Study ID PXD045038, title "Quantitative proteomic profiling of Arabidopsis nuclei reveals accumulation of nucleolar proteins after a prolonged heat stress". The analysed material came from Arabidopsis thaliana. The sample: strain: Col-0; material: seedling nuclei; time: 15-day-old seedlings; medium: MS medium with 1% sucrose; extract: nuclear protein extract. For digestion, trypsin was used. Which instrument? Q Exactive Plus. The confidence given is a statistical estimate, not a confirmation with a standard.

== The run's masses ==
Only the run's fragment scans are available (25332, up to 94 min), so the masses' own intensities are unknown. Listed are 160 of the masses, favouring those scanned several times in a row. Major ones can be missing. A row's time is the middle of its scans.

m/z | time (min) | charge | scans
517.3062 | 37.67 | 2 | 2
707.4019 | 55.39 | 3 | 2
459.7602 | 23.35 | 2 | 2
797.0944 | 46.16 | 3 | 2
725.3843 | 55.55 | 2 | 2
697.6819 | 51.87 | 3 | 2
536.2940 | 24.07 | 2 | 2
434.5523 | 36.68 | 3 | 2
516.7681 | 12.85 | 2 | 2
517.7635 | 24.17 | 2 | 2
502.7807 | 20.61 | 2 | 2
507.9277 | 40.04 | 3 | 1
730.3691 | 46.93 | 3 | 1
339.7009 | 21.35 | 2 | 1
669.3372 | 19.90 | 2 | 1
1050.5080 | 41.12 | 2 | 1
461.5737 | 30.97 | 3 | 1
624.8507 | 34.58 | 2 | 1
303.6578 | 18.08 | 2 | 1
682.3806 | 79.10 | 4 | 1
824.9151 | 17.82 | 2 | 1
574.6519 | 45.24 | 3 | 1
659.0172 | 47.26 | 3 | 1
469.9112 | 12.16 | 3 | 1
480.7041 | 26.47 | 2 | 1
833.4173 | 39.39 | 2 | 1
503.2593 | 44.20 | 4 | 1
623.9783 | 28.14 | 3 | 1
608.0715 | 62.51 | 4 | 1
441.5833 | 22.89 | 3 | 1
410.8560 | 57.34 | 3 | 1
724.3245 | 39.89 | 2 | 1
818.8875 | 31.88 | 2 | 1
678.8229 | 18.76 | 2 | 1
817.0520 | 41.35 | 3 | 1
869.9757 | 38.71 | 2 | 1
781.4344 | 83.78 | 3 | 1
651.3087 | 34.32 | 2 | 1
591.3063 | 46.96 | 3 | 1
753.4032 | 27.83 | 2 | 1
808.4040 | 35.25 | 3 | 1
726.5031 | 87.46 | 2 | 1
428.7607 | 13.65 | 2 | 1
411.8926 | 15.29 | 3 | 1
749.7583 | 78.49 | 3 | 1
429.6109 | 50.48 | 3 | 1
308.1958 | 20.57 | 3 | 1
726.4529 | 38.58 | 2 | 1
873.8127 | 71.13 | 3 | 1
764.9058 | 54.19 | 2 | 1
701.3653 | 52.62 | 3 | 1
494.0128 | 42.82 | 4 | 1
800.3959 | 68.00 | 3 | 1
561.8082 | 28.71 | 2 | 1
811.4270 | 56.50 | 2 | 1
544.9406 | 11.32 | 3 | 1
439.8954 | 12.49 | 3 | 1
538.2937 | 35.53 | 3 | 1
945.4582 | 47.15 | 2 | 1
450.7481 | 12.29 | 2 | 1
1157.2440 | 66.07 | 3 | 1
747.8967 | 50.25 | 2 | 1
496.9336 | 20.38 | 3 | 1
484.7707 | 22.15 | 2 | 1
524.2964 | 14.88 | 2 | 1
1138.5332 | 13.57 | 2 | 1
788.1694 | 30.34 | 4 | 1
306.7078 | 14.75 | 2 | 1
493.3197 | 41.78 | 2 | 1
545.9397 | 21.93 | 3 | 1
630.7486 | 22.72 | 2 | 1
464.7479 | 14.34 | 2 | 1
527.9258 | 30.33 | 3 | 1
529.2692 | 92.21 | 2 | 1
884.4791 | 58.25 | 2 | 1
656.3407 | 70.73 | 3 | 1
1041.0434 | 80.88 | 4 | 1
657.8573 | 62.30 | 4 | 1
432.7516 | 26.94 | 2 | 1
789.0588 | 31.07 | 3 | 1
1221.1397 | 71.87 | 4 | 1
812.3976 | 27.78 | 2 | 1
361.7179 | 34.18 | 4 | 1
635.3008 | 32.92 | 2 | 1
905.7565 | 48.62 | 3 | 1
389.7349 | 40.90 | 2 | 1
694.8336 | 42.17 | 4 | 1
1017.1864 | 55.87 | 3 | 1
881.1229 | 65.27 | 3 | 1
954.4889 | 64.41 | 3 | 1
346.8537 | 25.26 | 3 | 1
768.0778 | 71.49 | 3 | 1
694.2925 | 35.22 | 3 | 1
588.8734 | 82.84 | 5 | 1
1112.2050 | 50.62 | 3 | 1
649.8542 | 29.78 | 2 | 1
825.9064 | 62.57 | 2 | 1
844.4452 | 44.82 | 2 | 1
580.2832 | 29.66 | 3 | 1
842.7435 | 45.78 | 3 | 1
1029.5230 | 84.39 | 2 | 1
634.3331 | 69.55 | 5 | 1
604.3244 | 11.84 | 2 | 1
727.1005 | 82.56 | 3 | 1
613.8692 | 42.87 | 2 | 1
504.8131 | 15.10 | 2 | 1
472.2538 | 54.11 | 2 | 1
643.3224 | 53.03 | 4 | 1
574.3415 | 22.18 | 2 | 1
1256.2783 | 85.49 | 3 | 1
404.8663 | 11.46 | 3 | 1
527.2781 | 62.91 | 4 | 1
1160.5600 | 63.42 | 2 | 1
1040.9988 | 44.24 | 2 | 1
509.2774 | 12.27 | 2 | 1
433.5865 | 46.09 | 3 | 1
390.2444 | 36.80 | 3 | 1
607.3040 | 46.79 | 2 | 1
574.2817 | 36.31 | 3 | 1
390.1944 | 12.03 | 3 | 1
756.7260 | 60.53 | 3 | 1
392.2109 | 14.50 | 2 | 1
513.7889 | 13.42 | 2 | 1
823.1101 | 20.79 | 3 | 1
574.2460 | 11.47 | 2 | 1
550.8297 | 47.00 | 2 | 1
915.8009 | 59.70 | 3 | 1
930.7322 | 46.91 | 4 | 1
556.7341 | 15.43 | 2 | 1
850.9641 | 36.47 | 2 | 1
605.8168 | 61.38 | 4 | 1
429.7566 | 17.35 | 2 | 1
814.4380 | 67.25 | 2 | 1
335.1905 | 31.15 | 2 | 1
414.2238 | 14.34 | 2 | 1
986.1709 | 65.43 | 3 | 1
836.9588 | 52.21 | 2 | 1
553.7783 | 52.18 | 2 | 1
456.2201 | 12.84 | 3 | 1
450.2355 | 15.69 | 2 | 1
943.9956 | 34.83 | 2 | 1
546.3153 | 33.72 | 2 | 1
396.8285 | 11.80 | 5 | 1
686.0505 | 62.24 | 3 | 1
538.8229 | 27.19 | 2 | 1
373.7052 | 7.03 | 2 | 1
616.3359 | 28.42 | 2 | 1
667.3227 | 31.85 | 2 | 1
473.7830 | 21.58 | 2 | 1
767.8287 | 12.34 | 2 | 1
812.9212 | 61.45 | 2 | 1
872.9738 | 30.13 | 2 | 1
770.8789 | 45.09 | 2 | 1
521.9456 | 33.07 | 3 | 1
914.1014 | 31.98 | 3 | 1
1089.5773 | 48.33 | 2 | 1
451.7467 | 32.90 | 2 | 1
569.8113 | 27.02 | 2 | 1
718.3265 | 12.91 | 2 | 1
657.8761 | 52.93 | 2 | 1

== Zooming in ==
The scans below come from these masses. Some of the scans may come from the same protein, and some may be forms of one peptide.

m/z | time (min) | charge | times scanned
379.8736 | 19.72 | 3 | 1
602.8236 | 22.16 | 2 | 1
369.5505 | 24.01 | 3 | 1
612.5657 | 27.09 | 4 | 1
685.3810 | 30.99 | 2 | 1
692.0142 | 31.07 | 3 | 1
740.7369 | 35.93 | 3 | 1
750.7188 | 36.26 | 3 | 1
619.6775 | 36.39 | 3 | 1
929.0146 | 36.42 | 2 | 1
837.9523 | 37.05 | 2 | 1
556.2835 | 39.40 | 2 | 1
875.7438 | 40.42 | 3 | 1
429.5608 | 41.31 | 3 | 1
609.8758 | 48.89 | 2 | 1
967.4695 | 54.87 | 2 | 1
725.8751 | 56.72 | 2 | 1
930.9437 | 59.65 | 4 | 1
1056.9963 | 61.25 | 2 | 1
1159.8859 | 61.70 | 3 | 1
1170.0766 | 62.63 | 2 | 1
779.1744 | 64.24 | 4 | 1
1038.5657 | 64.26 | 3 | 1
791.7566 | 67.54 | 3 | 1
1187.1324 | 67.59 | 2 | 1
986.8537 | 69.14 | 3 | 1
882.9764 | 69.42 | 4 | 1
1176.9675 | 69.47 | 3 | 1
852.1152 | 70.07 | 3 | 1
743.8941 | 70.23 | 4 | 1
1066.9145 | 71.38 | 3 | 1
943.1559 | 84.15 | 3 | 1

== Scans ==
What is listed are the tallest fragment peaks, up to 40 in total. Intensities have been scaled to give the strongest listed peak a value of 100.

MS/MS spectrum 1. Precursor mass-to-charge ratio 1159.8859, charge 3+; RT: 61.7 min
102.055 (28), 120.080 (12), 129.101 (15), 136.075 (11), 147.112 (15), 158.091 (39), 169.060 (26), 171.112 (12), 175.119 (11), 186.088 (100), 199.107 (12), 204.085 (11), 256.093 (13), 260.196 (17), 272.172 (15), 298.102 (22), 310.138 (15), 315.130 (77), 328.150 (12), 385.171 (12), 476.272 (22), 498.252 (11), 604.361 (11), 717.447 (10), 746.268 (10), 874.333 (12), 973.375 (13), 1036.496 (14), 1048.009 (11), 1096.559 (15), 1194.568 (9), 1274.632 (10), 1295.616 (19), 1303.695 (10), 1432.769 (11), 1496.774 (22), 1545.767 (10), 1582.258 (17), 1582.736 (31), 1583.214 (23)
What each peak is: 147.112 is y(1) +K | 260.196 is y(2) +L | 476.272 is y(4) +SE | 604.361 is y(5) +K | 717.447 is y(6) +L | 1303.695 is y(11) | 1582.258 is y(27)(2+) | 186.088 is b(2) +NA | 315.130 is b(3) +E | 129.101 is y(1)-H2O | 169.060 is b(2)-NH3 | 298.102 is b(3)-NH3 | 158.091 is a(2) | 171.112 is int VA | 199.107 is int PT | 310.138 is int EPT-H2O | 328.150 is int EPT | 746.268 is int PTEC(+57.02)EE | 102.055 is imm(E) | 120.080 is imm(F)
Putative IDs:
* NAEPTEC(+57.02)EEQVAQALFDLENTNQELKSELK (prob. 90%)

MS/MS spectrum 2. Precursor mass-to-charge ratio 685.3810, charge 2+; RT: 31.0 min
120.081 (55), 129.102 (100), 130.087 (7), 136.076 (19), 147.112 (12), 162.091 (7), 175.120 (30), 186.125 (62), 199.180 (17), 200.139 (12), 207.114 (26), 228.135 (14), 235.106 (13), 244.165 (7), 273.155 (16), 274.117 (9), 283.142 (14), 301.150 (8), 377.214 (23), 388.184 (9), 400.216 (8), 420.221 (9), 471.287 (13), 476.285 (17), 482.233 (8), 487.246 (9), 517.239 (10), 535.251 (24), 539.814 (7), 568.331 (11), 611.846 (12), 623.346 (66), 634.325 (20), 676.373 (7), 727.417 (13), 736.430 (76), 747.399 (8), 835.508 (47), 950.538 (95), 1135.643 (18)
What each peak is: 175.120 is y(1) +R | 377.214 is y(3) +TT | 476.285 is y(4) +V | 623.346 is y(5) +F | 736.430 is y(6) +I | 835.508 is y(7) +V | 950.538 is y(8) +D | 539.814 is y(9)(2+) +K | 1135.643 is y(10) +G | 568.331 is y(10)(2+) | 611.846 is y(11)(2+) +S | 235.106 is b(2) +FS | 420.221 is b(4) +GK | 535.251 is b(5) +D | 634.325 is b(6) +V | 747.399 is b(7) +I | 274.117 is b(3)-H2O | 517.239 is b(5)-H2O | 207.114 is a(2) | 676.373 is p-H2O(2+) | 186.125 is int GK | 273.155 is int SGK | 301.150 is int GKD | 388.184 is int SGKD | 400.216 is int GKDV | 120.081 is imm(F)
Putative IDs:
* FSGKDVIFVTTR (prob. 99%)

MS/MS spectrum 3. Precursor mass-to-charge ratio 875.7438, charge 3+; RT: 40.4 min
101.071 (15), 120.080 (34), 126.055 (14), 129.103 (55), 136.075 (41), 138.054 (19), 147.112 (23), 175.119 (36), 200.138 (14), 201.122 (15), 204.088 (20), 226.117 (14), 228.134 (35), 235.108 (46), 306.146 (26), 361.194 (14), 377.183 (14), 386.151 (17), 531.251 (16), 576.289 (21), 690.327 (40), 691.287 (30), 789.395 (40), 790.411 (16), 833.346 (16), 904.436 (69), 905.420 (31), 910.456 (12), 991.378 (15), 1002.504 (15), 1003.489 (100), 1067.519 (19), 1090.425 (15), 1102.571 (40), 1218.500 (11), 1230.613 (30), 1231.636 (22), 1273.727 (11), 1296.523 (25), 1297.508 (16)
What each peak is: 175.119 is y(1) +R | 361.194 is y(2) +W | 576.289 is y(4) +SQ | 690.327 is y(5) +N | 789.395 is y(6) +V | 904.436 is y(7) +D | 1003.489 is y(8) +V | 1102.571 is y(9) +V | 1230.613 is y(10) +Q | 235.108 is b(2) +YA | 306.146 is b(3) +A | 531.251 is b(6) +PGA | 691.287 is b(7) +C(+57.02) | 1296.523 is b(13) | 200.138 is int VQ-CO | 226.117 is int APG | 228.134 is int VQ | 386.151 is int PGAC(+57.02) | 101.071 is imm(Q) | 136.075 is imm(Y)
Putative IDs:
* YAAPGAC(+57.02)PYC(+57.02)GGAVQVVDVNSQWR (prob. 99%)

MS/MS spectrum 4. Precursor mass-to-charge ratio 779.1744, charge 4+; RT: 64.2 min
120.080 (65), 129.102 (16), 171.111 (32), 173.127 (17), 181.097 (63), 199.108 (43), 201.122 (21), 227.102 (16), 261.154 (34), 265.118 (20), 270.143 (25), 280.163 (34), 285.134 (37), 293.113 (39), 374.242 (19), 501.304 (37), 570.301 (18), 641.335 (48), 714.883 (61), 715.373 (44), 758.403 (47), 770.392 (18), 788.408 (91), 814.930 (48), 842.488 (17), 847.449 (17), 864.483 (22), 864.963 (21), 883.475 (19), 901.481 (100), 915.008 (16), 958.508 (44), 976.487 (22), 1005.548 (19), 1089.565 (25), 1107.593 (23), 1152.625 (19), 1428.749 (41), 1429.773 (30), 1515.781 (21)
What each peak is: 261.154 is y(3) +GGK | 374.242 is y(4) +I | 847.449 is y(8) | 976.487 is y(9) +E | 1089.565 is y(10) +I | 1428.749 is y(13) +PEI | 714.883 is y(13)(2+) | 1515.781 is y(14) +S | 758.403 is y(14)(2+) | 814.930 is y(15)(2+) +L | 864.483 is y(16)(2+) +V | 915.008 is y(17)(2+) +T | 958.508 is y(18)(2+) +S | 285.134 is b(2) +FH | 570.301 is b(5) +SVV | 641.335 is b(6) +A | 788.408 is b(7) +F | 901.481 is b(8) +L | 129.102 is y(1)-H2O | 770.392 is b(7)-H2O | 883.475 is b(8)-H2O | 171.111 is int VA | 173.127 is int TV-CO | 181.097 is int PT-H2O | 199.108 is int PT | 201.122 is int TV | 227.102 is int PE | 120.080 is imm(F)
Putative IDs:
* FHSVVAFLPTVSTVLSPEIIEKESEIGGK (prob. 99%)

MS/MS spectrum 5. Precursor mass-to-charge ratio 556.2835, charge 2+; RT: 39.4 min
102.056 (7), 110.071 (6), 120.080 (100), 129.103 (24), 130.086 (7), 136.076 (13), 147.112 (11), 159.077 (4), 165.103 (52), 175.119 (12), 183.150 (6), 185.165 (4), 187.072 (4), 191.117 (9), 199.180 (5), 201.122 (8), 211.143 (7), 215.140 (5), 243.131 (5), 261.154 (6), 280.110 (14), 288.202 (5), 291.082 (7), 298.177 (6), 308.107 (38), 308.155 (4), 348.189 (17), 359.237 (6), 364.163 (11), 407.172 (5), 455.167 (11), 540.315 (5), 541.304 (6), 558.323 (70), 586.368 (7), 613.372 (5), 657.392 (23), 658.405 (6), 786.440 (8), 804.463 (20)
What each peak is: 147.112 is y(1) +K | 261.154 is y(2) +N | 348.189 is y(3) +S | 558.323 is y(5) +PL | 657.392 is y(6) +V | 804.463 is y(7) +F | 308.107 is b(2) +FC(+57.02) | 455.167 is b(3) +F | 129.103 is y(1)-H2O | 130.086 is y(1)-NH3 | 540.315 is y(5)-H2O | 541.304 is y(5)-NH3 | 786.440 is y(7)-H2O | 280.110 is a(2) | 183.150 is int PL-CO | 201.122 is int LS | 211.143 is int PL | 298.177 is int PLS | 407.172 is int C(+57.02)FV | 120.080 is imm(F)
Putative IDs:
* FC(+57.02)FVPLSNK (prob. 99%)

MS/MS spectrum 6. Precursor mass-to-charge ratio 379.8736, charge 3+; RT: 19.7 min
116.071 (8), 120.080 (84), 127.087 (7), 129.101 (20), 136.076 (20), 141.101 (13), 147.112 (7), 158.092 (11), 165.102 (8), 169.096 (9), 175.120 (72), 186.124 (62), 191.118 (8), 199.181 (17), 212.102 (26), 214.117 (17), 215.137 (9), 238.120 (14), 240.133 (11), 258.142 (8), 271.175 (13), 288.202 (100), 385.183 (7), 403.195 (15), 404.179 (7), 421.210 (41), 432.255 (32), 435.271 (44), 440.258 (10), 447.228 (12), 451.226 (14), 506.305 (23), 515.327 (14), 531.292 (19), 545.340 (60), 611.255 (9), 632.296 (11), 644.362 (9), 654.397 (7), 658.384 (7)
What each peak is: 175.120 is y(1) +R | 288.202 is y(2) +I | 435.271 is y(3) +F | 506.305 is y(4) +A | 258.142 is b(2) +KE | 421.210 is b(3) +Y | 632.296 is b(5) +PN | 158.092 is y(1)-NH3 | 271.175 is y(2)-NH3 | 240.133 is b(2)-H2O | 403.195 is b(3)-H2O | 404.179 is b(3)-NH3 | 212.102 is int PN | 120.080 is imm(F) | 136.076 is imm(Y)
Putative IDs:
* KEYPNAFIR (prob. 99%)

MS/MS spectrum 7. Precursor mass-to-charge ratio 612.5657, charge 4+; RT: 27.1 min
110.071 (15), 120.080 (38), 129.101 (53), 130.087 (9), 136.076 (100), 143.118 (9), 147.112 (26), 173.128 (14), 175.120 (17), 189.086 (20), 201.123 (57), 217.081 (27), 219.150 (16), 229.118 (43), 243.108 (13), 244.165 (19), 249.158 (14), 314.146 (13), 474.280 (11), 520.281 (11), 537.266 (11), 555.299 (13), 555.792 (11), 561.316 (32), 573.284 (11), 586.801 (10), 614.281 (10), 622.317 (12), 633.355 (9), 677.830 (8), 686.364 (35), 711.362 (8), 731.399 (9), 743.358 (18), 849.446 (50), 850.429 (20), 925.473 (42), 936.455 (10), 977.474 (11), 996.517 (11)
What each peak is: 147.112 is y(1) +K | 474.280 is y(4) +GNR | 561.316 is y(5) +S | 936.455 is y(8) +M(+15.99)DI | 537.266 is y(9)(2+) +H | 586.801 is y(10)(2+) +V | 622.317 is y(11)(2+) +A | 743.358 is y(13)(2+) +NQ | 217.081 is b(2) +SE | 573.284 is b(5) +LKD | 686.364 is b(6) +L | 849.446 is b(7) +Y | 129.101 is y(1)-H2O | 130.087 is y(1)-NH3 | 677.830 is y(12)-NH3(2+) | 711.362 is y(13)-CH4SO(2+) | 189.086 is a(2) | 173.128 is int IS-CO | 201.123 is int IS | 229.118 is int DL | 243.108 is int NQ | 314.146 is int NQA | 110.071 is imm(H) | 136.076 is imm(Y)
Putative IDs:
* SELKDLYINQAVHM(+15.99)DISGNRK (prob. 99%)

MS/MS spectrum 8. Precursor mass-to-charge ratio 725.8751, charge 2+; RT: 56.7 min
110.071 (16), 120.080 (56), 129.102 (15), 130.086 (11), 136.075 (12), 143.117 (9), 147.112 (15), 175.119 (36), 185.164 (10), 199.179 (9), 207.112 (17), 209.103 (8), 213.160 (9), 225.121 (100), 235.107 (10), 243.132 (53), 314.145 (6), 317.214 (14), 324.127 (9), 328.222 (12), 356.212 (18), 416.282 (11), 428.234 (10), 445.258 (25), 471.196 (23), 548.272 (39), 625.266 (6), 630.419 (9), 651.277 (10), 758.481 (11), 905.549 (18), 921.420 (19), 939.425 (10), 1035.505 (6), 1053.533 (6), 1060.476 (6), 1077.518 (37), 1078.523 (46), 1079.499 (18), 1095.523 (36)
What each peak is: none
Putative IDs: none found

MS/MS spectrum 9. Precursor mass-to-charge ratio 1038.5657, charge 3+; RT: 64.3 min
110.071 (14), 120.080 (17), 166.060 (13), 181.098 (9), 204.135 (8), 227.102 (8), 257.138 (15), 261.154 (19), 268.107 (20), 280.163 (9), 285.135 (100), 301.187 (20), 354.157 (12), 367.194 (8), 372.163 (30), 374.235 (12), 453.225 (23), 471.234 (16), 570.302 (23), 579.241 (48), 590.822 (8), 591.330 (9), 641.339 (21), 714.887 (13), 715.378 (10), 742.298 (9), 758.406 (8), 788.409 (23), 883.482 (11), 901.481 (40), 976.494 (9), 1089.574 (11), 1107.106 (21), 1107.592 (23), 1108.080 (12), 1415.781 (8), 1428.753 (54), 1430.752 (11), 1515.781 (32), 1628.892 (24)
Same neutral mass as scan 4, at another charge and at about the same time. Recurring here: that scan's y(3), y(4), y(9), y(10), y(13), y(13)(2+), y(14) and y(14)(2+).
What each peak is: 204.135 is y(2) +GK | 261.154 is y(3) +G | 374.235 is y(4) +I | 976.494 is y(9) | 1089.574 is y(10) +I | 1428.753 is y(13) +PEI | 714.887 is y(13)(2+) | 1515.781 is y(14) +S | 758.406 is y(14)(2+) | 1628.892 is y(15) +L | 1107.106 is y(21)(2+) | 285.135 is b(2) +FH | 372.163 is b(3) +S | 471.234 is b(4) +V | 570.302 is b(5) +V | 641.339 is b(6) +A | 788.409 is b(7) +F | 901.481 is b(8) +L | 354.157 is b(3)-H2O | 453.225 is b(4)-H2O | 883.482 is b(8)-H2O | 590.822 is b(11)-H2O(2+) | 257.138 is a(2) | 227.102 is int PE | 110.071 is imm(H) | 120.080 is imm(F)
Putative IDs:
* FHSVVAFLPTVSTVLSPEIIEKESEIGGK (prob. 99%)

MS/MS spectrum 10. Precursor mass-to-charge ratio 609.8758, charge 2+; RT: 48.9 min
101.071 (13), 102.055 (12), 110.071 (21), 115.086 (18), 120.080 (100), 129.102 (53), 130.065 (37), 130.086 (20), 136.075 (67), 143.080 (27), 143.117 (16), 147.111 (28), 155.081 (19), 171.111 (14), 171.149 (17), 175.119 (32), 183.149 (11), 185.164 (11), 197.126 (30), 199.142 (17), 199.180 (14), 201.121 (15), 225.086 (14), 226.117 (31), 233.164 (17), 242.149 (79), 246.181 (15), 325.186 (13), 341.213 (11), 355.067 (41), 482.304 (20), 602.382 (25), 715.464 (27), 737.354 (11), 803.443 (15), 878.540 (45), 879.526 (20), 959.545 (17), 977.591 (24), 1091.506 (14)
What each peak is: 147.111 is y(1) +K | 246.181 is y(2) +V | 602.382 is y(6) | 715.464 is y(7) +L | 878.540 is y(8) +Y | 977.591 is y(9) +V | 143.080 is b(2) +AA | 242.149 is b(3) +V | 341.213 is b(4) +V | 129.102 is y(1)-H2O | 130.086 is y(1)-NH3 | 115.086 is a(2) | 136.075 is imm(Y)
Putative IDs:
* AAVVYLATALVK (prob. 99%)

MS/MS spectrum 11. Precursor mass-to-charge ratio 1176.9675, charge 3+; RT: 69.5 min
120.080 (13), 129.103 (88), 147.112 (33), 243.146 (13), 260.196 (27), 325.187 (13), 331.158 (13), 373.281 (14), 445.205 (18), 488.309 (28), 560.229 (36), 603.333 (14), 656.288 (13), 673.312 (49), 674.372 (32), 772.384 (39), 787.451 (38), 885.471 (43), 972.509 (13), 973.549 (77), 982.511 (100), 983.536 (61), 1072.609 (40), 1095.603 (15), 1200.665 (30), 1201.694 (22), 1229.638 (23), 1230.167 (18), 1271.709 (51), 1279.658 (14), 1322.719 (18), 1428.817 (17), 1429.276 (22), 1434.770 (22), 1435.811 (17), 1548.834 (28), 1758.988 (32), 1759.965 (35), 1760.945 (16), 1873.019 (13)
What each peak is: 147.112 is y(1) +K | 260.196 is y(2) +L | 373.281 is y(3) +I | 488.309 is y(4) +D | 603.333 is y(5) +D | 674.372 is y(6) +A | 787.451 is y(7) +L | 973.549 is y(9) +SV | 1072.609 is y(10) +V | 1200.665 is y(11) +Q | 1271.709 is y(12) +A | 1434.770 is y(13) +Y | 1548.834 is y(14) +N | 1758.988 is y(16) +PL | 1873.019 is y(17) +N | 1322.719 is y(24)(2+) | 1428.817 is y(26)(2+) +VL | 331.158 is b(3) +DSK | 445.205 is b(4) +N | 560.229 is b(5) +D | 673.312 is b(6) +I | 772.384 is b(7) +V | 885.471 is b(8) +L | 972.509 is b(9) +S | 129.103 is y(1)-H2O | 656.288 is b(6)-NH3 | 982.511 is b(18)-NH3(2+) | 243.146 is int KN | 325.187 is int NPL
Putative IDs:
* DSKNDIVLSVTELNKNPLNYAQVSVLADDILK (prob. 99%)

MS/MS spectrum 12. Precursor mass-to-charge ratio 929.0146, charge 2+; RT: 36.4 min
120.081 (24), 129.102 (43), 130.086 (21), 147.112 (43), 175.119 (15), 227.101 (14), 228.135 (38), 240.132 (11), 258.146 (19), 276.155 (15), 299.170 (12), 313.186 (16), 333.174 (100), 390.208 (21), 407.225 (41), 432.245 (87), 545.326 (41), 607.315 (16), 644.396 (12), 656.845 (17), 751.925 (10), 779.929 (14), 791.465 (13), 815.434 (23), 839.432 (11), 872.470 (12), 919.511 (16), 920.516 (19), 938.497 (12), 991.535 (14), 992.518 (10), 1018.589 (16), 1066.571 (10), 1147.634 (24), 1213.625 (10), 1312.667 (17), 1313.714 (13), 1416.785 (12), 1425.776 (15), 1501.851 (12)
What each peak is: 147.112 is y(1) +K | 276.155 is y(2) +E | 333.174 is y(3) +G | 432.245 is y(4) +V | 545.326 is y(5) +I | 644.396 is y(6) +V | 791.465 is y(7) +F | 919.511 is y(8) +Q | 1018.589 is y(9) +V | 1147.634 is y(10) +E | 1501.851 is y(13) +PEK | 779.929 is y(14)(2+) +G | 815.434 is y(15)(2+) +A | 872.470 is y(16)(2+) +N | 228.135 is b(2) +LN | 299.170 is b(3) +A | 839.432 is b(8) | 938.497 is b(9) +V | 1066.571 is b(10) +Q | 1213.625 is b(11) +F | 607.315 is b(11)(2+) | 1312.667 is b(12) +V | 656.845 is b(12)(2+) | 1425.776 is b(13) +I | 129.102 is y(1)-H2O | 130.086 is y(1)-NH3 | 258.146 is y(2)-H2O | 227.101 is int PE | 120.081 is imm(F)
Putative IDs:
* LNAGPEKEVQFVIVGEK (prob. 99%)

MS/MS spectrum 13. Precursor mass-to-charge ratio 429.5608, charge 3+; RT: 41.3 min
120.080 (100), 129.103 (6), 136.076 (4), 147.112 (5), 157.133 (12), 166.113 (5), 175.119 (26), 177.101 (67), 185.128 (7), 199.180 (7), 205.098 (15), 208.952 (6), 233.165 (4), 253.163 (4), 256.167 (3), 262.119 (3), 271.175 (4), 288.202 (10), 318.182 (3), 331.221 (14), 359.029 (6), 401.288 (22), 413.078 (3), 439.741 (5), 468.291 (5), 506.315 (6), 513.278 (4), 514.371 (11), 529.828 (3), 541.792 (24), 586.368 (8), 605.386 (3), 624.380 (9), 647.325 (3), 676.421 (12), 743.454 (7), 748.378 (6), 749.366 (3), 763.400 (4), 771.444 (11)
What each peak is: 175.119 is y(1) +R | 331.221 is y(2) +R | 166.113 is y(2)(2+) | 513.278 is y(8)(2+) | 541.792 is y(9)(2+) +G | 205.098 is b(2) +GF | 262.119 is b(3) +G | 647.325 is y(5)-NH3 | 748.378 is y(6)-NH3 | 177.101 is a(2) | 318.182 is int GFI | 120.080 is imm(F)
Putative IDs:
* GFGFITFADRR (prob. 99%)

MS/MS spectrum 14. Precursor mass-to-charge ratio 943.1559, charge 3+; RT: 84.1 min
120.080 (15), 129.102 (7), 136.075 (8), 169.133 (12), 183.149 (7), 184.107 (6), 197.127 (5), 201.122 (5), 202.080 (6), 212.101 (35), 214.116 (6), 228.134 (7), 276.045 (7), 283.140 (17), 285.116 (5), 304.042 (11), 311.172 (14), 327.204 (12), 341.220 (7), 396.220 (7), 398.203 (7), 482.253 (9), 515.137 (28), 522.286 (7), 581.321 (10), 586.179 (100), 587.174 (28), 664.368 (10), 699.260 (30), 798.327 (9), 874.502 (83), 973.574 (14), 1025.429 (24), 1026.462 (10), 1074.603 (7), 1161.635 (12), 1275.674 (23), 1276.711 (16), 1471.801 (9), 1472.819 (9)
What each peak is: none
Putative IDs: not identified

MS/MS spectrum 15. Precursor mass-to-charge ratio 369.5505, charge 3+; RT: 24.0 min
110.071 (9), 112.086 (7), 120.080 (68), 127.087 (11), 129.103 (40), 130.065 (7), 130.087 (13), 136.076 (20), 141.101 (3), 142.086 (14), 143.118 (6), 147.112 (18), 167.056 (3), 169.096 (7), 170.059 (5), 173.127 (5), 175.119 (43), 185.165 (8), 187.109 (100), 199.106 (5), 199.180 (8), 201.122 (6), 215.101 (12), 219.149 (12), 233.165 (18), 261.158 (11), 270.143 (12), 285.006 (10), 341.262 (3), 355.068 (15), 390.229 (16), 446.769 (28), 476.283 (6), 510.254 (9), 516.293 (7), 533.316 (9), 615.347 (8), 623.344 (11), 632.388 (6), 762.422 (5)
What each peak is: 175.119 is y(1) +R | 533.316 is y(4) +TTR | 632.388 is y(5) +V | 390.229 is y(6)(2+) +F | 446.769 is y(7)(2+) +I | 215.101 is b(2) +DV | 516.293 is y(4)-NH3 | 615.347 is y(5)-NH3 | 762.422 is y(6)-NH3 | 187.109 is a(2) | 173.127 is int VT-CO | 201.122 is int VT | 233.165 is int IF-CO | 261.158 is int IF | 112.086 is imm(R-NH3) | 120.080 is imm(F)
Putative IDs:
* DVIFVTTRR (prob. 99%)

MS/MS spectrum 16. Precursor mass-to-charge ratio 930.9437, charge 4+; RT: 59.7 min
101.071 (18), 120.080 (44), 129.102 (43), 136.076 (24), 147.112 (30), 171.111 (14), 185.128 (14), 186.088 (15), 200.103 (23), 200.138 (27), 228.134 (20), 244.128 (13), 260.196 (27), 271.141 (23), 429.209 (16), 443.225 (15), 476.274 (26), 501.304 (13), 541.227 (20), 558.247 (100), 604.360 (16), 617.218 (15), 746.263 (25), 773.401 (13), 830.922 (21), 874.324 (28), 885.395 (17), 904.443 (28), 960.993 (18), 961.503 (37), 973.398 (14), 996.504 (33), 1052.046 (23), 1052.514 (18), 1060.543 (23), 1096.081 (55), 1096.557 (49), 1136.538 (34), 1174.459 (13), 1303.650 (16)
Compared with scan 1, the neutral mass is about 243.11 Da heavier. Shared peaks include that scan's y(1), y(2), y(4) and y(5). Shifted by that mass: scan 1's b(2) to 429.209 (b(4) here), b(3) to 558.247 (b(5) here).
What each peak is: 147.112 is y(1) +K | 260.196 is y(2) +L | 476.274 is y(4) +SE | 604.360 is y(5) +K | 773.401 is y(13)(2+) | 830.922 is y(14)(2+) +D | 904.443 is y(15)(2+) +F | 960.993 is y(16)(2+) +L | 996.504 is y(17)(2+) +A | 1060.543 is y(18)(2+) +Q | 1096.081 is y(19)(2+) +A | 244.128 is b(2) +DK | 429.209 is b(4) +NA | 558.247 is b(5) +E | 885.395 is b(8) +PTE | 1174.459 is b(10) +C(+57.02)E | 129.102 is y(1)-H2O | 1052.046 is y(18)-NH3(2+) | 541.227 is b(5)-NH3 | 171.111 is int VA | 185.128 is int AL | 186.088 is int NA | 200.103 is int AQ | 200.138 is int QV-CO | 228.134 is int QV | 271.141 is int AQA | 443.225 is int KNAE | 617.218 is int PTEC(+57.02)E | 746.263 is int PTEC(+57.02)EE | 101.071 is imm(Q) | 120.080 is imm(F) | 961.503 is y(16)(2+) 13C
Putative IDs:
* DKNAEPTEC(+57.02)EEQVAQALFDLENTNQELKSELK (prob. 99%)

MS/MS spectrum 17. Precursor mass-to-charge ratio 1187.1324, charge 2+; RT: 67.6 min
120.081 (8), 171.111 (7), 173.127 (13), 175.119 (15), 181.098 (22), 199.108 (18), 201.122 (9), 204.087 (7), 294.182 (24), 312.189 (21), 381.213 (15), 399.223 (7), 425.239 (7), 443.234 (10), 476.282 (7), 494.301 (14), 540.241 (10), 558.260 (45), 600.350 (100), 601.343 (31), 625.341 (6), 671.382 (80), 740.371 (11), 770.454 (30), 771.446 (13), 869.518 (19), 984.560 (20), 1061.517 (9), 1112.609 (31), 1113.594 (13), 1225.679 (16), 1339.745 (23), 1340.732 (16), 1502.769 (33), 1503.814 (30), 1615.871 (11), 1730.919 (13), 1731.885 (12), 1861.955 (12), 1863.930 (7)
What each peak is: 175.119 is y(1) +R | 600.350 is y(5) | 671.382 is y(6) +A | 770.454 is y(7) +V | 869.518 is y(8) +V | 984.560 is y(9) +D | 1112.609 is y(10) +Q | 1225.679 is y(11) +L | 1339.745 is y(12) +N | 1502.769 is y(13) +Y | 1615.871 is y(14) +I | 1730.919 is y(15) +D | 1861.955 is y(16) +M | 201.122 is b(2) +SI | 399.223 is b(4) +PT | 381.213 is b(4)-H2O | 494.301 is b(5)-H2O | 625.341 is b(6)-H2O | 740.371 is b(7)-H2O | 173.127 is a(2) | 171.111 is int VA | 181.098 is int PT-H2O | 199.108 is int PT | 294.182 is int IPT-H2O | 312.189 is int IPT | 443.234 is int PTIM | 558.260 is int PTIMD
Putative IDs:
* SIPTIMDIYNLQDVVAPSQLR (prob. 99%)

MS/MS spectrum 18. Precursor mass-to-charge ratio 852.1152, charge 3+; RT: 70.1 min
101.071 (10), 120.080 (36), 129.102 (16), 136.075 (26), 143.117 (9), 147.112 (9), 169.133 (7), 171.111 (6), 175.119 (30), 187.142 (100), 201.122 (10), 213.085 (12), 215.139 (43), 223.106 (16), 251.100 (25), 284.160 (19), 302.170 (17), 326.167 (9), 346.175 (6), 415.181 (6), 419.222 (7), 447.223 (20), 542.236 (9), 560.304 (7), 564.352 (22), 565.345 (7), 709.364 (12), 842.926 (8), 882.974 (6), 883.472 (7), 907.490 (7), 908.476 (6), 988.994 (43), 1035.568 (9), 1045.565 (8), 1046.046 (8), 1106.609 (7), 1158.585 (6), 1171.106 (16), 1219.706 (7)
What each peak is: 175.119 is y(1) +R | 564.352 is y(4) +YLI | 907.490 is y(7) +EVD | 1106.609 is y(9) +AK | 1219.706 is y(10) +L | 882.974 is y(15)(2+) | 1045.565 is y(18)(2+) +LPD | 215.139 is b(2) +TL | 302.170 is b(3) +S | 284.160 is b(3)-H2O | 447.223 is b(4)-H2O | 560.304 is b(5)-H2O | 187.142 is a(2) | 201.122 is int LS | 213.085 is int PD | 223.106 is int SY-CO | 251.100 is int SY | 136.075 is imm(Y) | 883.472 is y(15)(2+) 13C
Putative IDs:
* TLSYLPDLTDSELAKEVDYLIR (prob. 99%)

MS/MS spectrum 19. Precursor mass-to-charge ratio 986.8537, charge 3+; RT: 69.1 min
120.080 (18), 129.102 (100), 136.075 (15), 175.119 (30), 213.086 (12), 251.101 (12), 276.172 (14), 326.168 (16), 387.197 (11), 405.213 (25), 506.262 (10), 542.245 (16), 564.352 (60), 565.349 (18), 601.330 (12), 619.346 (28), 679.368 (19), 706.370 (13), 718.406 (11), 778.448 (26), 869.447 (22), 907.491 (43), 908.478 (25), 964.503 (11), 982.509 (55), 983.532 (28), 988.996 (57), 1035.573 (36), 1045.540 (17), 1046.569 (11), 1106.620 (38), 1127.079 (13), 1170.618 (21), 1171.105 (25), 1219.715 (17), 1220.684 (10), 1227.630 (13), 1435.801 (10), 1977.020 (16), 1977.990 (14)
Compared with scan 18, the neutral mass is about 404.22 Da heavier. Shared peaks include scan 18's y(1), y(4), y(7), y(9) and y(10). Moved by the same mass: that scan's b(2) to 619.346 (b(5) here), b(3) to 706.370 (b(6) here).
What each peak is: 175.119 is y(1) +R | 564.352 is y(4) +YLI | 679.368 is y(5) +D | 778.448 is y(6) +V | 907.491 is y(7) +E | 1035.573 is y(8) +K | 1106.620 is y(9) +A | 1219.715 is y(10) +L | 1435.801 is y(12) +SE | 718.406 is y(12)(2+) | 1977.020 is y(17) | 988.996 is y(17)(2+) | 1045.540 is y(18)(2+) +L | 1127.079 is y(19)(2+) +Y | 1170.618 is y(20)(2+) +S | 276.172 is b(2) +KF | 405.213 is b(3) +E | 506.262 is b(4) +T | 619.346 is b(5) +L | 706.370 is b(6) +S | 869.447 is b(7) +Y | 982.509 is b(8) +L | 387.197 is b(3)-H2O | 601.330 is b(5)-H2O | 964.503 is b(8)-H2O | 213.086 is int PD | 251.101 is int SY | 542.245 is int PDLTD | 120.080 is imm(F) | 136.075 is imm(Y)
Putative IDs:
* KFETLSYLPDLTDSELAKEVDYLIR (prob. 99%)

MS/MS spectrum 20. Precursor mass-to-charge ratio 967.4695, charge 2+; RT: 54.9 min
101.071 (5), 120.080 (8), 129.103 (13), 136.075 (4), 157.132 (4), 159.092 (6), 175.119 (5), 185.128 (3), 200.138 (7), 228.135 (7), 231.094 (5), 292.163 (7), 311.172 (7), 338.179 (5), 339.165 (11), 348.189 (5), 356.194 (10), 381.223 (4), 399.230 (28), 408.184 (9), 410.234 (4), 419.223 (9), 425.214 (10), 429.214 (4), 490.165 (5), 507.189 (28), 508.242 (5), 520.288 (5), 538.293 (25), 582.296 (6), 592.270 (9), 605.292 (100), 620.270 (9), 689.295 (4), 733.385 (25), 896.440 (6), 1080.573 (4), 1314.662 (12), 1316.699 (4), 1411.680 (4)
What each peak is: 508.242 is y(5) | 605.292 is y(6) +P | 733.385 is y(7) +K | 896.440 is y(8) +Y | 1080.573 is y(10) +IA | 1314.662 is y(12) +SF | 228.135 is b(2) +QV | 356.194 is b(3) +Q | 507.189 is b(4) +C(+47.98) | 620.270 is b(5) +I | 338.179 is b(3)-H2O | 339.165 is b(3)-NH3 | 490.165 is b(4)-NH3 | 689.295 is b(6)-H2O | 101.071 is a(1) | 200.138 is a(2) | 157.132 is int IA-CO | 185.128 is int IA | 348.189 is int ISF | 429.214 is int PPSF | 120.080 is imm(F) | 136.075 is imm(Y)
Putative IDs:
* QVQC(+47.98)ISFIAYKPPSFTG (prob. 90%)

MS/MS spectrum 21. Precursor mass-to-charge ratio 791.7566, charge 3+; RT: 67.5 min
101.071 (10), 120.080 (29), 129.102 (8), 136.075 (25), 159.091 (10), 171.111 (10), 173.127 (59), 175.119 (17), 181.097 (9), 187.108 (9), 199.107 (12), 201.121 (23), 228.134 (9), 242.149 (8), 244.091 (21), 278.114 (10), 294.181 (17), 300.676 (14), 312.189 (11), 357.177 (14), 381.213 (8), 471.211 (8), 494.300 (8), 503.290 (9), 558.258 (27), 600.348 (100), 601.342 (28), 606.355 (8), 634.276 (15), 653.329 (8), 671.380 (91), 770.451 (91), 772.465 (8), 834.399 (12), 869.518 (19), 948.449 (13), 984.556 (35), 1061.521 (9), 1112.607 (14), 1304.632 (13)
The same neutral mass as scan 17, in a different charge state and at about the same time. Recurring here: scan 17's b(2), y(1), y(5), y(6), y(7), y(8), y(9) and y(10).
What each peak is: 175.119 is y(1) +R | 503.290 is y(4) +SQL | 600.348 is y(5) +P | 300.676 is y(5)(2+) | 671.380 is y(6) +A | 770.451 is y(7) +V | 869.518 is y(8) +V | 984.556 is y(9) +D | 1112.607 is y(10) +Q | 201.121 is b(2) +SI | 381.213 is b(4)-H2O | 494.300 is b(5)-H2O | 173.127 is a(2) | 171.111 is int VA | 181.097 is int PT-H2O | 199.107 is int PT | 228.134 is int NL | 242.149 is int LQ | 244.091 is int QD | 278.114 is int YN | 294.181 is int IPT-H2O | 312.189 is int IPT | 357.177 is int LQD | 558.258 is int PTIMD | 101.071 is imm(Q) | 136.075 is imm(Y)
Putative IDs:
* SIPTIMDIYNLQDVVAPSQLR (prob. 90%)

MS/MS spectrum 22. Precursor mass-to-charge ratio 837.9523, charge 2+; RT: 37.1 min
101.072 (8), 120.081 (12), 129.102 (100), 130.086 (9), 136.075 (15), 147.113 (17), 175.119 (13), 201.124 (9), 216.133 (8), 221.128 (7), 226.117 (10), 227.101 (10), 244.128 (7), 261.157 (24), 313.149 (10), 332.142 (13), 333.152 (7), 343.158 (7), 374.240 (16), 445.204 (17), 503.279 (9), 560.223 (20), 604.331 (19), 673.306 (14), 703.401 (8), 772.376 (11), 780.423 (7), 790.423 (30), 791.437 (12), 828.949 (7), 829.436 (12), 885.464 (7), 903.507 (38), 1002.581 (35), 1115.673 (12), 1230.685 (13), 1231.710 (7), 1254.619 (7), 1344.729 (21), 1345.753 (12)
Relative to scan 11, the neutral mass is about 1853.99 Da lighter. Shared peaks include scan 11's b(4), b(5), b(6), b(7), b(8) and y(1).
What each peak is: 147.113 is y(1) +K | 261.157 is y(2) +N | 374.240 is y(3) +L | 503.279 is y(4) +E | 604.331 is y(5) +T | 703.401 is y(6) +V | 790.423 is y(7) +S | 903.507 is y(8) +L | 1002.581 is y(9) +V | 1115.673 is y(10) +I | 1230.685 is y(11) +D | 1344.729 is y(12) +N | 780.423 is y(14)(2+) +SK | 445.204 is b(4) | 560.223 is b(5) +D | 673.306 is b(6) +I | 772.376 is b(7) +V | 885.464 is b(8) +L | 129.102 is y(1)-H2O | 130.086 is y(1)-NH3 | 244.128 is y(2)-NH3 | 313.149 is b(3)-H2O | 828.949 is p-H2O(2+) | 829.436 is p-NH3(2+) | 201.124 is int LS | 216.133 is int SK | 343.158 is int NDI
Putative IDs:
* DSKNDIVLSVTELNK (prob. 99%)

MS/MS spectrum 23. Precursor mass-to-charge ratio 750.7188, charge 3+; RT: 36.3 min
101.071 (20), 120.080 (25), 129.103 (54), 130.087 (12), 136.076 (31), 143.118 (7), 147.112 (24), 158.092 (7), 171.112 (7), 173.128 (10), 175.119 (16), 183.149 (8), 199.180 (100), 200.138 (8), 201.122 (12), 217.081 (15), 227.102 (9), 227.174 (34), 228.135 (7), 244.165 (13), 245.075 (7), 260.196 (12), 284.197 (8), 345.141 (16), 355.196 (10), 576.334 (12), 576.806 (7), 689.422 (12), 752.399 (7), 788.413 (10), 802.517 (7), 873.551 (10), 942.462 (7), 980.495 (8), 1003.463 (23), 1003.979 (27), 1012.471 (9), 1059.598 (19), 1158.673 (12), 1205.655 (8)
What each peak is: none
Putative IDs: none found

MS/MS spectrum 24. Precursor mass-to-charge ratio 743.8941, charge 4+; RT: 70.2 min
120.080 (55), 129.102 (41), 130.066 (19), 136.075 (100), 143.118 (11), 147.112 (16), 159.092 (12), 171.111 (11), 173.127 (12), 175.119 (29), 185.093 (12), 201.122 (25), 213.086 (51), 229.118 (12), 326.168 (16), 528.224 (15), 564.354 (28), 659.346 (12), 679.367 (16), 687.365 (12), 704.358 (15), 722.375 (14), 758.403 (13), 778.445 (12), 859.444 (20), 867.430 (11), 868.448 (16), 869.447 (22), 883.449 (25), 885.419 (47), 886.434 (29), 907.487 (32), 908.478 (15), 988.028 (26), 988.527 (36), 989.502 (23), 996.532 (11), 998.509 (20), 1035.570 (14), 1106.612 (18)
What each peak is: 175.119 is y(1) +R | 564.354 is y(4) +YLI | 679.367 is y(5) +D | 778.445 is y(6) +V | 907.487 is y(7) +E | 1035.570 is y(8) +K | 1106.612 is y(9) +A | 883.449 is b(7) | 996.532 is b(8) +L | 326.168 is int LPD | 120.080 is imm(F) | 136.075 is imm(Y)
Putative IDs:
* KFE(+14.02)TLSYLPDLTDSELAKEVDYLIR (prob. 35%)
* other (prob. 65%)

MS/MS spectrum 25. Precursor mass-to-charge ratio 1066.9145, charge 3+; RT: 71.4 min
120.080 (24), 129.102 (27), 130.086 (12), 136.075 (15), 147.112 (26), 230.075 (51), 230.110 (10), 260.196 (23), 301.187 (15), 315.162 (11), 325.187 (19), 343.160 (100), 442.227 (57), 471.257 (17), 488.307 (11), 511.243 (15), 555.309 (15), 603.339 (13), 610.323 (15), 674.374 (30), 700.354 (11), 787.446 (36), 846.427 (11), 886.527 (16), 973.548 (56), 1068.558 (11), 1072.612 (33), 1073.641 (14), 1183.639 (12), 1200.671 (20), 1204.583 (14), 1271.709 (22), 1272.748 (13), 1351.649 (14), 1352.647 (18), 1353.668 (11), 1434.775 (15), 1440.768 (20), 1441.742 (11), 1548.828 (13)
Against scan 11, the neutral mass is about 330.16 Da lighter. Recurring here: that scan's y(6), y(7), y(9), y(10), y(11), y(12), y(13) and y(14). Moved by the same mass: scan 11's b(5) to 230.075 (b(2) here), b(6) to 343.160 (b(3) here), b(7) to 442.227 (b(4) here), b(8) to 555.309 (b(5) here).
What each peak is: 147.112 is y(1) +K | 260.196 is y(2) +L | 488.307 is y(4) +DI | 603.339 is y(5) +D | 674.374 is y(6) +A | 787.446 is y(7) +L | 886.527 is y(8) +V | 973.548 is y(9) +S | 1072.612 is y(10) +V | 1200.671 is y(11) +Q | 1271.709 is y(12) +A | 1434.775 is y(13) +Y | 1548.828 is y(14) +N | 230.075 is b(2) +ND | 343.160 is b(3) +I | 442.227 is b(4) +V | 555.309 is b(5) +L | 1440.768 is b(13) | 129.102 is y(1)-H2O | 130.086 is y(1)-NH3 | 1183.639 is y(11)-NH3 | 315.162 is a(3) | 325.187 is int NPL | 136.075 is imm(Y)
Putative IDs:
* NDIVLSVTELNKNPLNYAQVSVLADDILK (prob. 99%)

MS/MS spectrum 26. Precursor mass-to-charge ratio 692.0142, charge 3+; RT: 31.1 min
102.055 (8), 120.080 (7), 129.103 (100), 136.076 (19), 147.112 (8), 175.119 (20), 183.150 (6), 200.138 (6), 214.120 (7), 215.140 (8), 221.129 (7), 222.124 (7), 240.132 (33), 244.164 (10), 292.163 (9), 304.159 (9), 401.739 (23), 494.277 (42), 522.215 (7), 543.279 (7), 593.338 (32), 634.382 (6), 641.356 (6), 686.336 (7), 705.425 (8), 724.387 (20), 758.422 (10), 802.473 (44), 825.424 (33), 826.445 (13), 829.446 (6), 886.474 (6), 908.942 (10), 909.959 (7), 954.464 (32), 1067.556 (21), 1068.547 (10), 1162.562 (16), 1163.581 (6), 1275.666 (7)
What each peak is: 175.119 is y(1) +R | 494.277 is y(4) +GVY | 593.338 is y(5) +V | 724.387 is y(6) +M | 825.424 is y(7) +T | 954.464 is y(8) +E | 1067.556 is y(9) +L | 908.942 is y(15)(2+) | 240.132 is b(2)-H2O | 102.055 is a(1) | 686.336 is p-NH3(3+) | 292.163 is int YK | 136.076 is imm(Y)
Putative IDs:
* EKNNTEYKLETMVGVYR (prob. 99%)

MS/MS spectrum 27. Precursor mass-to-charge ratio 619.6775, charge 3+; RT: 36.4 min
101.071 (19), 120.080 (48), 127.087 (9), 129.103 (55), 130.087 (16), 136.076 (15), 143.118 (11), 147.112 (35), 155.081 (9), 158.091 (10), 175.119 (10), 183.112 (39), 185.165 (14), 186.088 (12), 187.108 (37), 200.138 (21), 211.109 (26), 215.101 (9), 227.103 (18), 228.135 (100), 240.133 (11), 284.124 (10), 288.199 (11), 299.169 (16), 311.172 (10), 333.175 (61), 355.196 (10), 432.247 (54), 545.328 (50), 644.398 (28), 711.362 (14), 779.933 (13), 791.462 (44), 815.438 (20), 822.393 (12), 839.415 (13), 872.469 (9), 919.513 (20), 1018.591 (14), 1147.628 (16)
The same neutral mass as scan 12, in a different charge state and at about the same time. Shared peaks include that scan's y(6), y(7), y(8), y(9), y(10), y(14)(2+), y(15)(2+) and y(16)(2+).
What each peak is: 147.112 is y(1) +K | 333.175 is y(3) +GE | 432.247 is y(4) +V | 545.328 is y(5) +I | 644.398 is y(6) +V | 791.462 is y(7) +F | 919.513 is y(8) +Q | 1018.591 is y(9) +V | 1147.628 is y(10) +E | 779.933 is y(14)(2+) | 815.438 is y(15)(2+) +A | 872.469 is y(16)(2+) +N | 228.135 is b(2) +LN | 299.169 is b(3) +A | 839.415 is b(8) | 129.103 is y(1)-H2O | 130.087 is y(1)-NH3 | 211.109 is b(2)-NH3 | 822.393 is b(8)-NH3 | 200.138 is a(2) | 127.087 is int GP-CO | 155.081 is int GP | 158.091 is int NA-CO | 186.088 is int NA | 227.103 is int PE | 284.124 is int GPE | 355.196 is int PEK | 711.362 is int PEKEVQ | 101.071 is imm(Q) | 120.080 is imm(F)
Putative IDs:
* LNAGPEKEVQFVIVGEK (prob. 99%)

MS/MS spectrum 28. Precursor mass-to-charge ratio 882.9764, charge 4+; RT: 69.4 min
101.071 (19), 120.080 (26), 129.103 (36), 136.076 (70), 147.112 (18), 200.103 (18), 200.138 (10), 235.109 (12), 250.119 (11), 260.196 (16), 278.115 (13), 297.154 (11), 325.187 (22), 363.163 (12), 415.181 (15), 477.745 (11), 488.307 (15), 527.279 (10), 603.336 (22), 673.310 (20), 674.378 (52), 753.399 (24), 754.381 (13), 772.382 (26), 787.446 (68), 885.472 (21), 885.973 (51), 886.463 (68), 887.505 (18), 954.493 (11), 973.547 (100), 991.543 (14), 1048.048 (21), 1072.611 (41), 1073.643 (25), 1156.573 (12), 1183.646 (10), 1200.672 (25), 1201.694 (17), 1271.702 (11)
Same neutral mass as scan 11, at another charge and at about the same time. Recurring here: that scan's y(4), y(5), y(6), y(7), y(9), y(10), y(11) and y(12).
What each peak is: 147.112 is y(1) +K | 260.196 is y(2) +L | 488.307 is y(4) +DI | 603.336 is y(5) +D | 674.378 is y(6) +A | 787.446 is y(7) +L | 973.547 is y(9) +SV | 1072.611 is y(10) +V | 1200.672 is y(11) +Q | 1271.702 is y(12) +A | 673.310 is b(6) | 772.382 is b(7) +V | 885.472 is b(8) +L | 885.973 is b(16)(2+) | 1048.048 is b(19)(2+) +PLN | 753.399 is b(20)(3+) +Y | 129.103 is y(1)-H2O | 1183.646 is y(11)-NH3 | 754.381 is b(7)-H2O | 954.493 is b(9)-H2O | 477.745 is b(9)-H2O(2+) | 527.279 is b(10)-H2O(2+) | 1156.573 is b(21)-NH3(2+) | 200.103 is int AQ | 235.109 is int YA | 325.187 is int NPL | 363.163 is int YAQ | 415.181 is int LADD | 101.071 is imm(Q) | 136.076 is imm(Y)
Putative IDs:
* DSKNDIVLSVTELNKNPLNYAQVSVLADDILK (prob. 90%)

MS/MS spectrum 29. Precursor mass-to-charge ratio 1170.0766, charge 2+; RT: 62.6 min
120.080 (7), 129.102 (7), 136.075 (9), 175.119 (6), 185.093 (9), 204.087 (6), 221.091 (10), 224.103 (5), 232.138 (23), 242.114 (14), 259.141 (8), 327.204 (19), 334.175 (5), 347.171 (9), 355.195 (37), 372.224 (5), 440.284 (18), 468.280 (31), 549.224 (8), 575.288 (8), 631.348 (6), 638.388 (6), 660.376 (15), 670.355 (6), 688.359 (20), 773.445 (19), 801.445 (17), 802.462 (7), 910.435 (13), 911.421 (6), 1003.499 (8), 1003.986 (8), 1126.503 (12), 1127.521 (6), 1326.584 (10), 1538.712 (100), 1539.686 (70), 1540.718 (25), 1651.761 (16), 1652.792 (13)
What each peak is: 175.119 is y(1) +R | 232.138 is y(2) +G | 347.171 is y(3) +D | 549.224 is y(5) +SD | 910.435 is y(8) +FTL | 1126.503 is y(10) +TD | 1538.712 is y(14) | 1651.761 is y(15) +L | 1003.499 is y(19)(2+) | 221.091 is b(2) +YG | 334.175 is b(3) +L | 575.288 is b(6) +PSG | 688.359 is b(7) +L | 801.445 is b(8) +L | 670.355 is b(7)-H2O | 185.093 is int PS | 224.103 is int PSG-H2O | 242.114 is int PSG | 355.195 is int GLPS | 468.280 is int PSGLL | 120.080 is imm(F) | 136.075 is imm(Y)
Putative IDs:
* YGLPSGLLPDTVTDFTLSDDGR (prob. 99%)

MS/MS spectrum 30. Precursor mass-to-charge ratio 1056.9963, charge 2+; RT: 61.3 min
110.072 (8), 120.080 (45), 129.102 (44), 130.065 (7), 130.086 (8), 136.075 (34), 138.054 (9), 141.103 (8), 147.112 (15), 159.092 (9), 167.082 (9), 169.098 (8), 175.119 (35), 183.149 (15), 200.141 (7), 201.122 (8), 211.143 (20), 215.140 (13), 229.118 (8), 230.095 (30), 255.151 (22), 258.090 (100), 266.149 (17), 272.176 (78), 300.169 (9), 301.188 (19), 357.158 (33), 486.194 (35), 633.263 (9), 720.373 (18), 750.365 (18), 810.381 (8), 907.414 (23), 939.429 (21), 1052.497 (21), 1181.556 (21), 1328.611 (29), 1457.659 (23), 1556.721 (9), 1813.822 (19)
What each peak is: none
Putative IDs: unknown

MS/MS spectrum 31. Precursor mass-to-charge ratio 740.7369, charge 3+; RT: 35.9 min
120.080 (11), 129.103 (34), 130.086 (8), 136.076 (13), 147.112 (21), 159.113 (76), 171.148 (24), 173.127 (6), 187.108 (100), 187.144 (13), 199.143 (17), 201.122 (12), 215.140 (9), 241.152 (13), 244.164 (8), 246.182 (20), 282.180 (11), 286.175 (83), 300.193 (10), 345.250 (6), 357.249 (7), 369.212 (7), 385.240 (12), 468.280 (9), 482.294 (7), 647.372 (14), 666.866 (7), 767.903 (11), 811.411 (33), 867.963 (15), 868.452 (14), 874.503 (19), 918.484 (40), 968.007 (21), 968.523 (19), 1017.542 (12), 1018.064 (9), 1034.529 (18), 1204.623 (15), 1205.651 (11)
What each peak is: 147.112 is y(1) +K | 246.182 is y(2) +V | 345.250 is y(3) +V | 173.127 is y(3)(2+) | 647.372 is y(6) +NST | 874.503 is y(9) +GGI | 1034.529 is y(10) +C(+57.02) | 1204.623 is y(12) +GL | 666.866 is y(13)(2+) +K | 767.903 is y(15)(2+) +SD | 811.411 is y(16)(2+) +S | 867.963 is y(17)(2+) +L | 918.484 is y(18)(2+) +T | 968.007 is y(19)(2+) +V | 1017.542 is y(20)(2+) +V | 187.108 is b(2) +SV | 286.175 is b(3) +V | 385.240 is b(4) +V | 129.103 is y(1)-H2O | 130.086 is y(1)-NH3 | 215.140 is y(4)-NH3(2+) | 468.280 is b(5)-H2O | 159.113 is a(2) | 357.249 is a(4) | 171.148 is int VV-CO | 199.143 is int VV | 201.122 is int VT | 282.180 is int VVT-H2O | 300.193 is int VVT
Putative IDs:
* SVVVTLSSDKGLC(+57.02)GGINSTVVK (prob. 99%)

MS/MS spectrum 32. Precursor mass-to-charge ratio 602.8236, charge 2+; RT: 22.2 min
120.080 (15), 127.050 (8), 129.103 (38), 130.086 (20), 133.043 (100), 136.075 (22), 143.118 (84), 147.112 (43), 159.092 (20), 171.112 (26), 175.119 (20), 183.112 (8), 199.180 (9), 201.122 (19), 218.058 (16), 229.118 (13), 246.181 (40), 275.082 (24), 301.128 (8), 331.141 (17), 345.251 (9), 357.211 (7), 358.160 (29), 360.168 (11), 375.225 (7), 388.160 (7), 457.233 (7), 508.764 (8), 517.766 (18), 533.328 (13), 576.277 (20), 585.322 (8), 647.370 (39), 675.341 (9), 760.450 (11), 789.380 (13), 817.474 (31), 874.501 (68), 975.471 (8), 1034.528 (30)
Against scan 31, the neutral mass is about 1015.56 Da lighter. Recurring here: that scan's y(1), y(2), y(3), y(6), y(9) and y(10).
What each peak is: 147.112 is y(1) +K | 246.181 is y(2) +V | 345.251 is y(3) +V | 533.328 is y(5) +ST | 647.370 is y(6) +N | 760.450 is y(7) +I | 817.474 is y(8) +G | 874.501 is y(9) +G | 1034.528 is y(10) +C(+57.02) | 517.766 is y(10)(2+) | 171.112 is b(2) +GL | 331.141 is b(3) +C(+57.02) | 388.160 is b(4) +G | 129.103 is y(1)-H2O | 130.086 is y(1)-NH3 | 508.764 is y(10)-H2O(2+) | 143.118 is a(2) | 360.168 is a(4) | 183.112 is int TV-H2O | 201.122 is int TV | 218.058 is int C(+57.02)G | 275.082 is int C(+57.02)GG | 133.043 is imm(C(cam))
Putative IDs:
* GLC(+57.02)GGINSTVVK (prob. 99%)

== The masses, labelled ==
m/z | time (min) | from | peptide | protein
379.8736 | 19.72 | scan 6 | KEYPNAFIR | RBCS-1A
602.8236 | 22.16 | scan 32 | GLC(+57.02)GGINSTVVK | ATPC
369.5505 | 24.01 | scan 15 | DVIFVTTRR | RPS7C
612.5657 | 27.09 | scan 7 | SELKDLYINQAVHM(+15.99)DISGNRK | RPS7C
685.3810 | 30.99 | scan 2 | FSGKDVIFVTTR | RPS7C
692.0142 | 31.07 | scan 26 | EKNNTEYKLETMVGVYR | RPS7C
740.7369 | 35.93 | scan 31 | SVVVTLSSDKGLC(+57.02)GGINSTVVK | ATPC
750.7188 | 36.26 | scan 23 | not assigned | -
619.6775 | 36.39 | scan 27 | LNAGPEKEVQFVIVGEK | ATPC
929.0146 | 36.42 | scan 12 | LNAGPEKEVQFVIVGEK | ATPC
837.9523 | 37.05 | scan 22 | DSKNDIVLSVTELNK | ATPC
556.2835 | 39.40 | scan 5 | FC(+57.02)FVPLSNK | Methionyl-tRNA synthetase (Q8RXY3)
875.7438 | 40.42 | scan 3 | YAAPGAC(+57.02)PYC(+57.02)GGAVQVVDVNSQWR | Methionyl-tRNA synthetase (Q8RXY3)
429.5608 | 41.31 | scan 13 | GFGFITFADRR | RZ1C
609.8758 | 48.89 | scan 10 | AAVVYLATALVK | hypothetical protein (A0A7G2E0H6)
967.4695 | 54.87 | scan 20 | QVQC(+47.98)ISFIAYKPPSFTG | RBCS-1A
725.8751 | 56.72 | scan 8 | not assigned | -
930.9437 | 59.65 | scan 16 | DKNAEPTEC(+57.02)EEQVAQALFDLENTNQELKSELK | RPS7C
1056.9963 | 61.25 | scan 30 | not assigned | -
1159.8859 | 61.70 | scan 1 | NAEPTEC(+57.02)EEQVAQALFDLENTNQELKSELK | RPS7C
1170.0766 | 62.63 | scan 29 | YGLPSGLLPDTVTDFTLSDDGR | hypothetical protein (A0A7G2F8W7)
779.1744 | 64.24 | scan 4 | FHSVVAFLPTVSTVLSPEIIEKESEIGGK | ATPC
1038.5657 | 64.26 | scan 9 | FHSVVAFLPTVSTVLSPEIIEKESEIGGK | ATPC
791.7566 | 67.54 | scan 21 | SIPTIMDIYNLQDVVAPSQLR | At3g12260
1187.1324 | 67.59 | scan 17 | SIPTIMDIYNLQDVVAPSQLR | At3g12260
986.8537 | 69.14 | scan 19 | KFETLSYLPDLTDSELAKEVDYLIR | RBCS-1A
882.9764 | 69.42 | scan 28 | DSKNDIVLSVTELNKNPLNYAQVSVLADDILK | ATPC
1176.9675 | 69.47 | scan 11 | DSKNDIVLSVTELNKNPLNYAQVSVLADDILK | ATPC
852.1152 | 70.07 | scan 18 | TLSYLPDLTDSELAKEVDYLIR | RBCS-1A
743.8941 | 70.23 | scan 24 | KFE(+14.02)TLSYLPDLTDSELAKEVDYLIR (only a guess) | RBCS-1A, if the peptide is right
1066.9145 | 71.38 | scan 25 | NDIVLSVTELNKNPLNYAQVSVLADDILK | ATPC
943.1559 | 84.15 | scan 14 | not assigned | -

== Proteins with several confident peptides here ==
- Scans 1, 2, 7, 15, 16 and 26: 6 peptides of Small ribosomal subunit protein eS7x (RPS7C, Q8LD03). These scans cover residues 11-59, 88-100 and 159-175 of its 190 residues.
- Scans 3 and 5: 2 peptides of Methionyl-tRNA synthetase (At5g10695, Q8RXY3). These scans cover residues 17-49 of its 67 residues.
- Scans 4, 9, 11, 12, 22, 25, 27, 28, 31 and 32: 7 peptides of ATP synthase subunit gamma, mitochondrial (ATPC, Q96250). These scans cover residues 105-126, 134-150, 158-189 and 203-231 of its 325 residues.
- Scans 6, 18, 19 and 20: 4 peptides of Ribulose bisphosphate carboxylase small subunit 1A, chloroplastic (RBCS-1A, P10795). These scans cover residues 66-90, 147-155 and 164-180 of its 180 residues. Scan 24 may belong here too.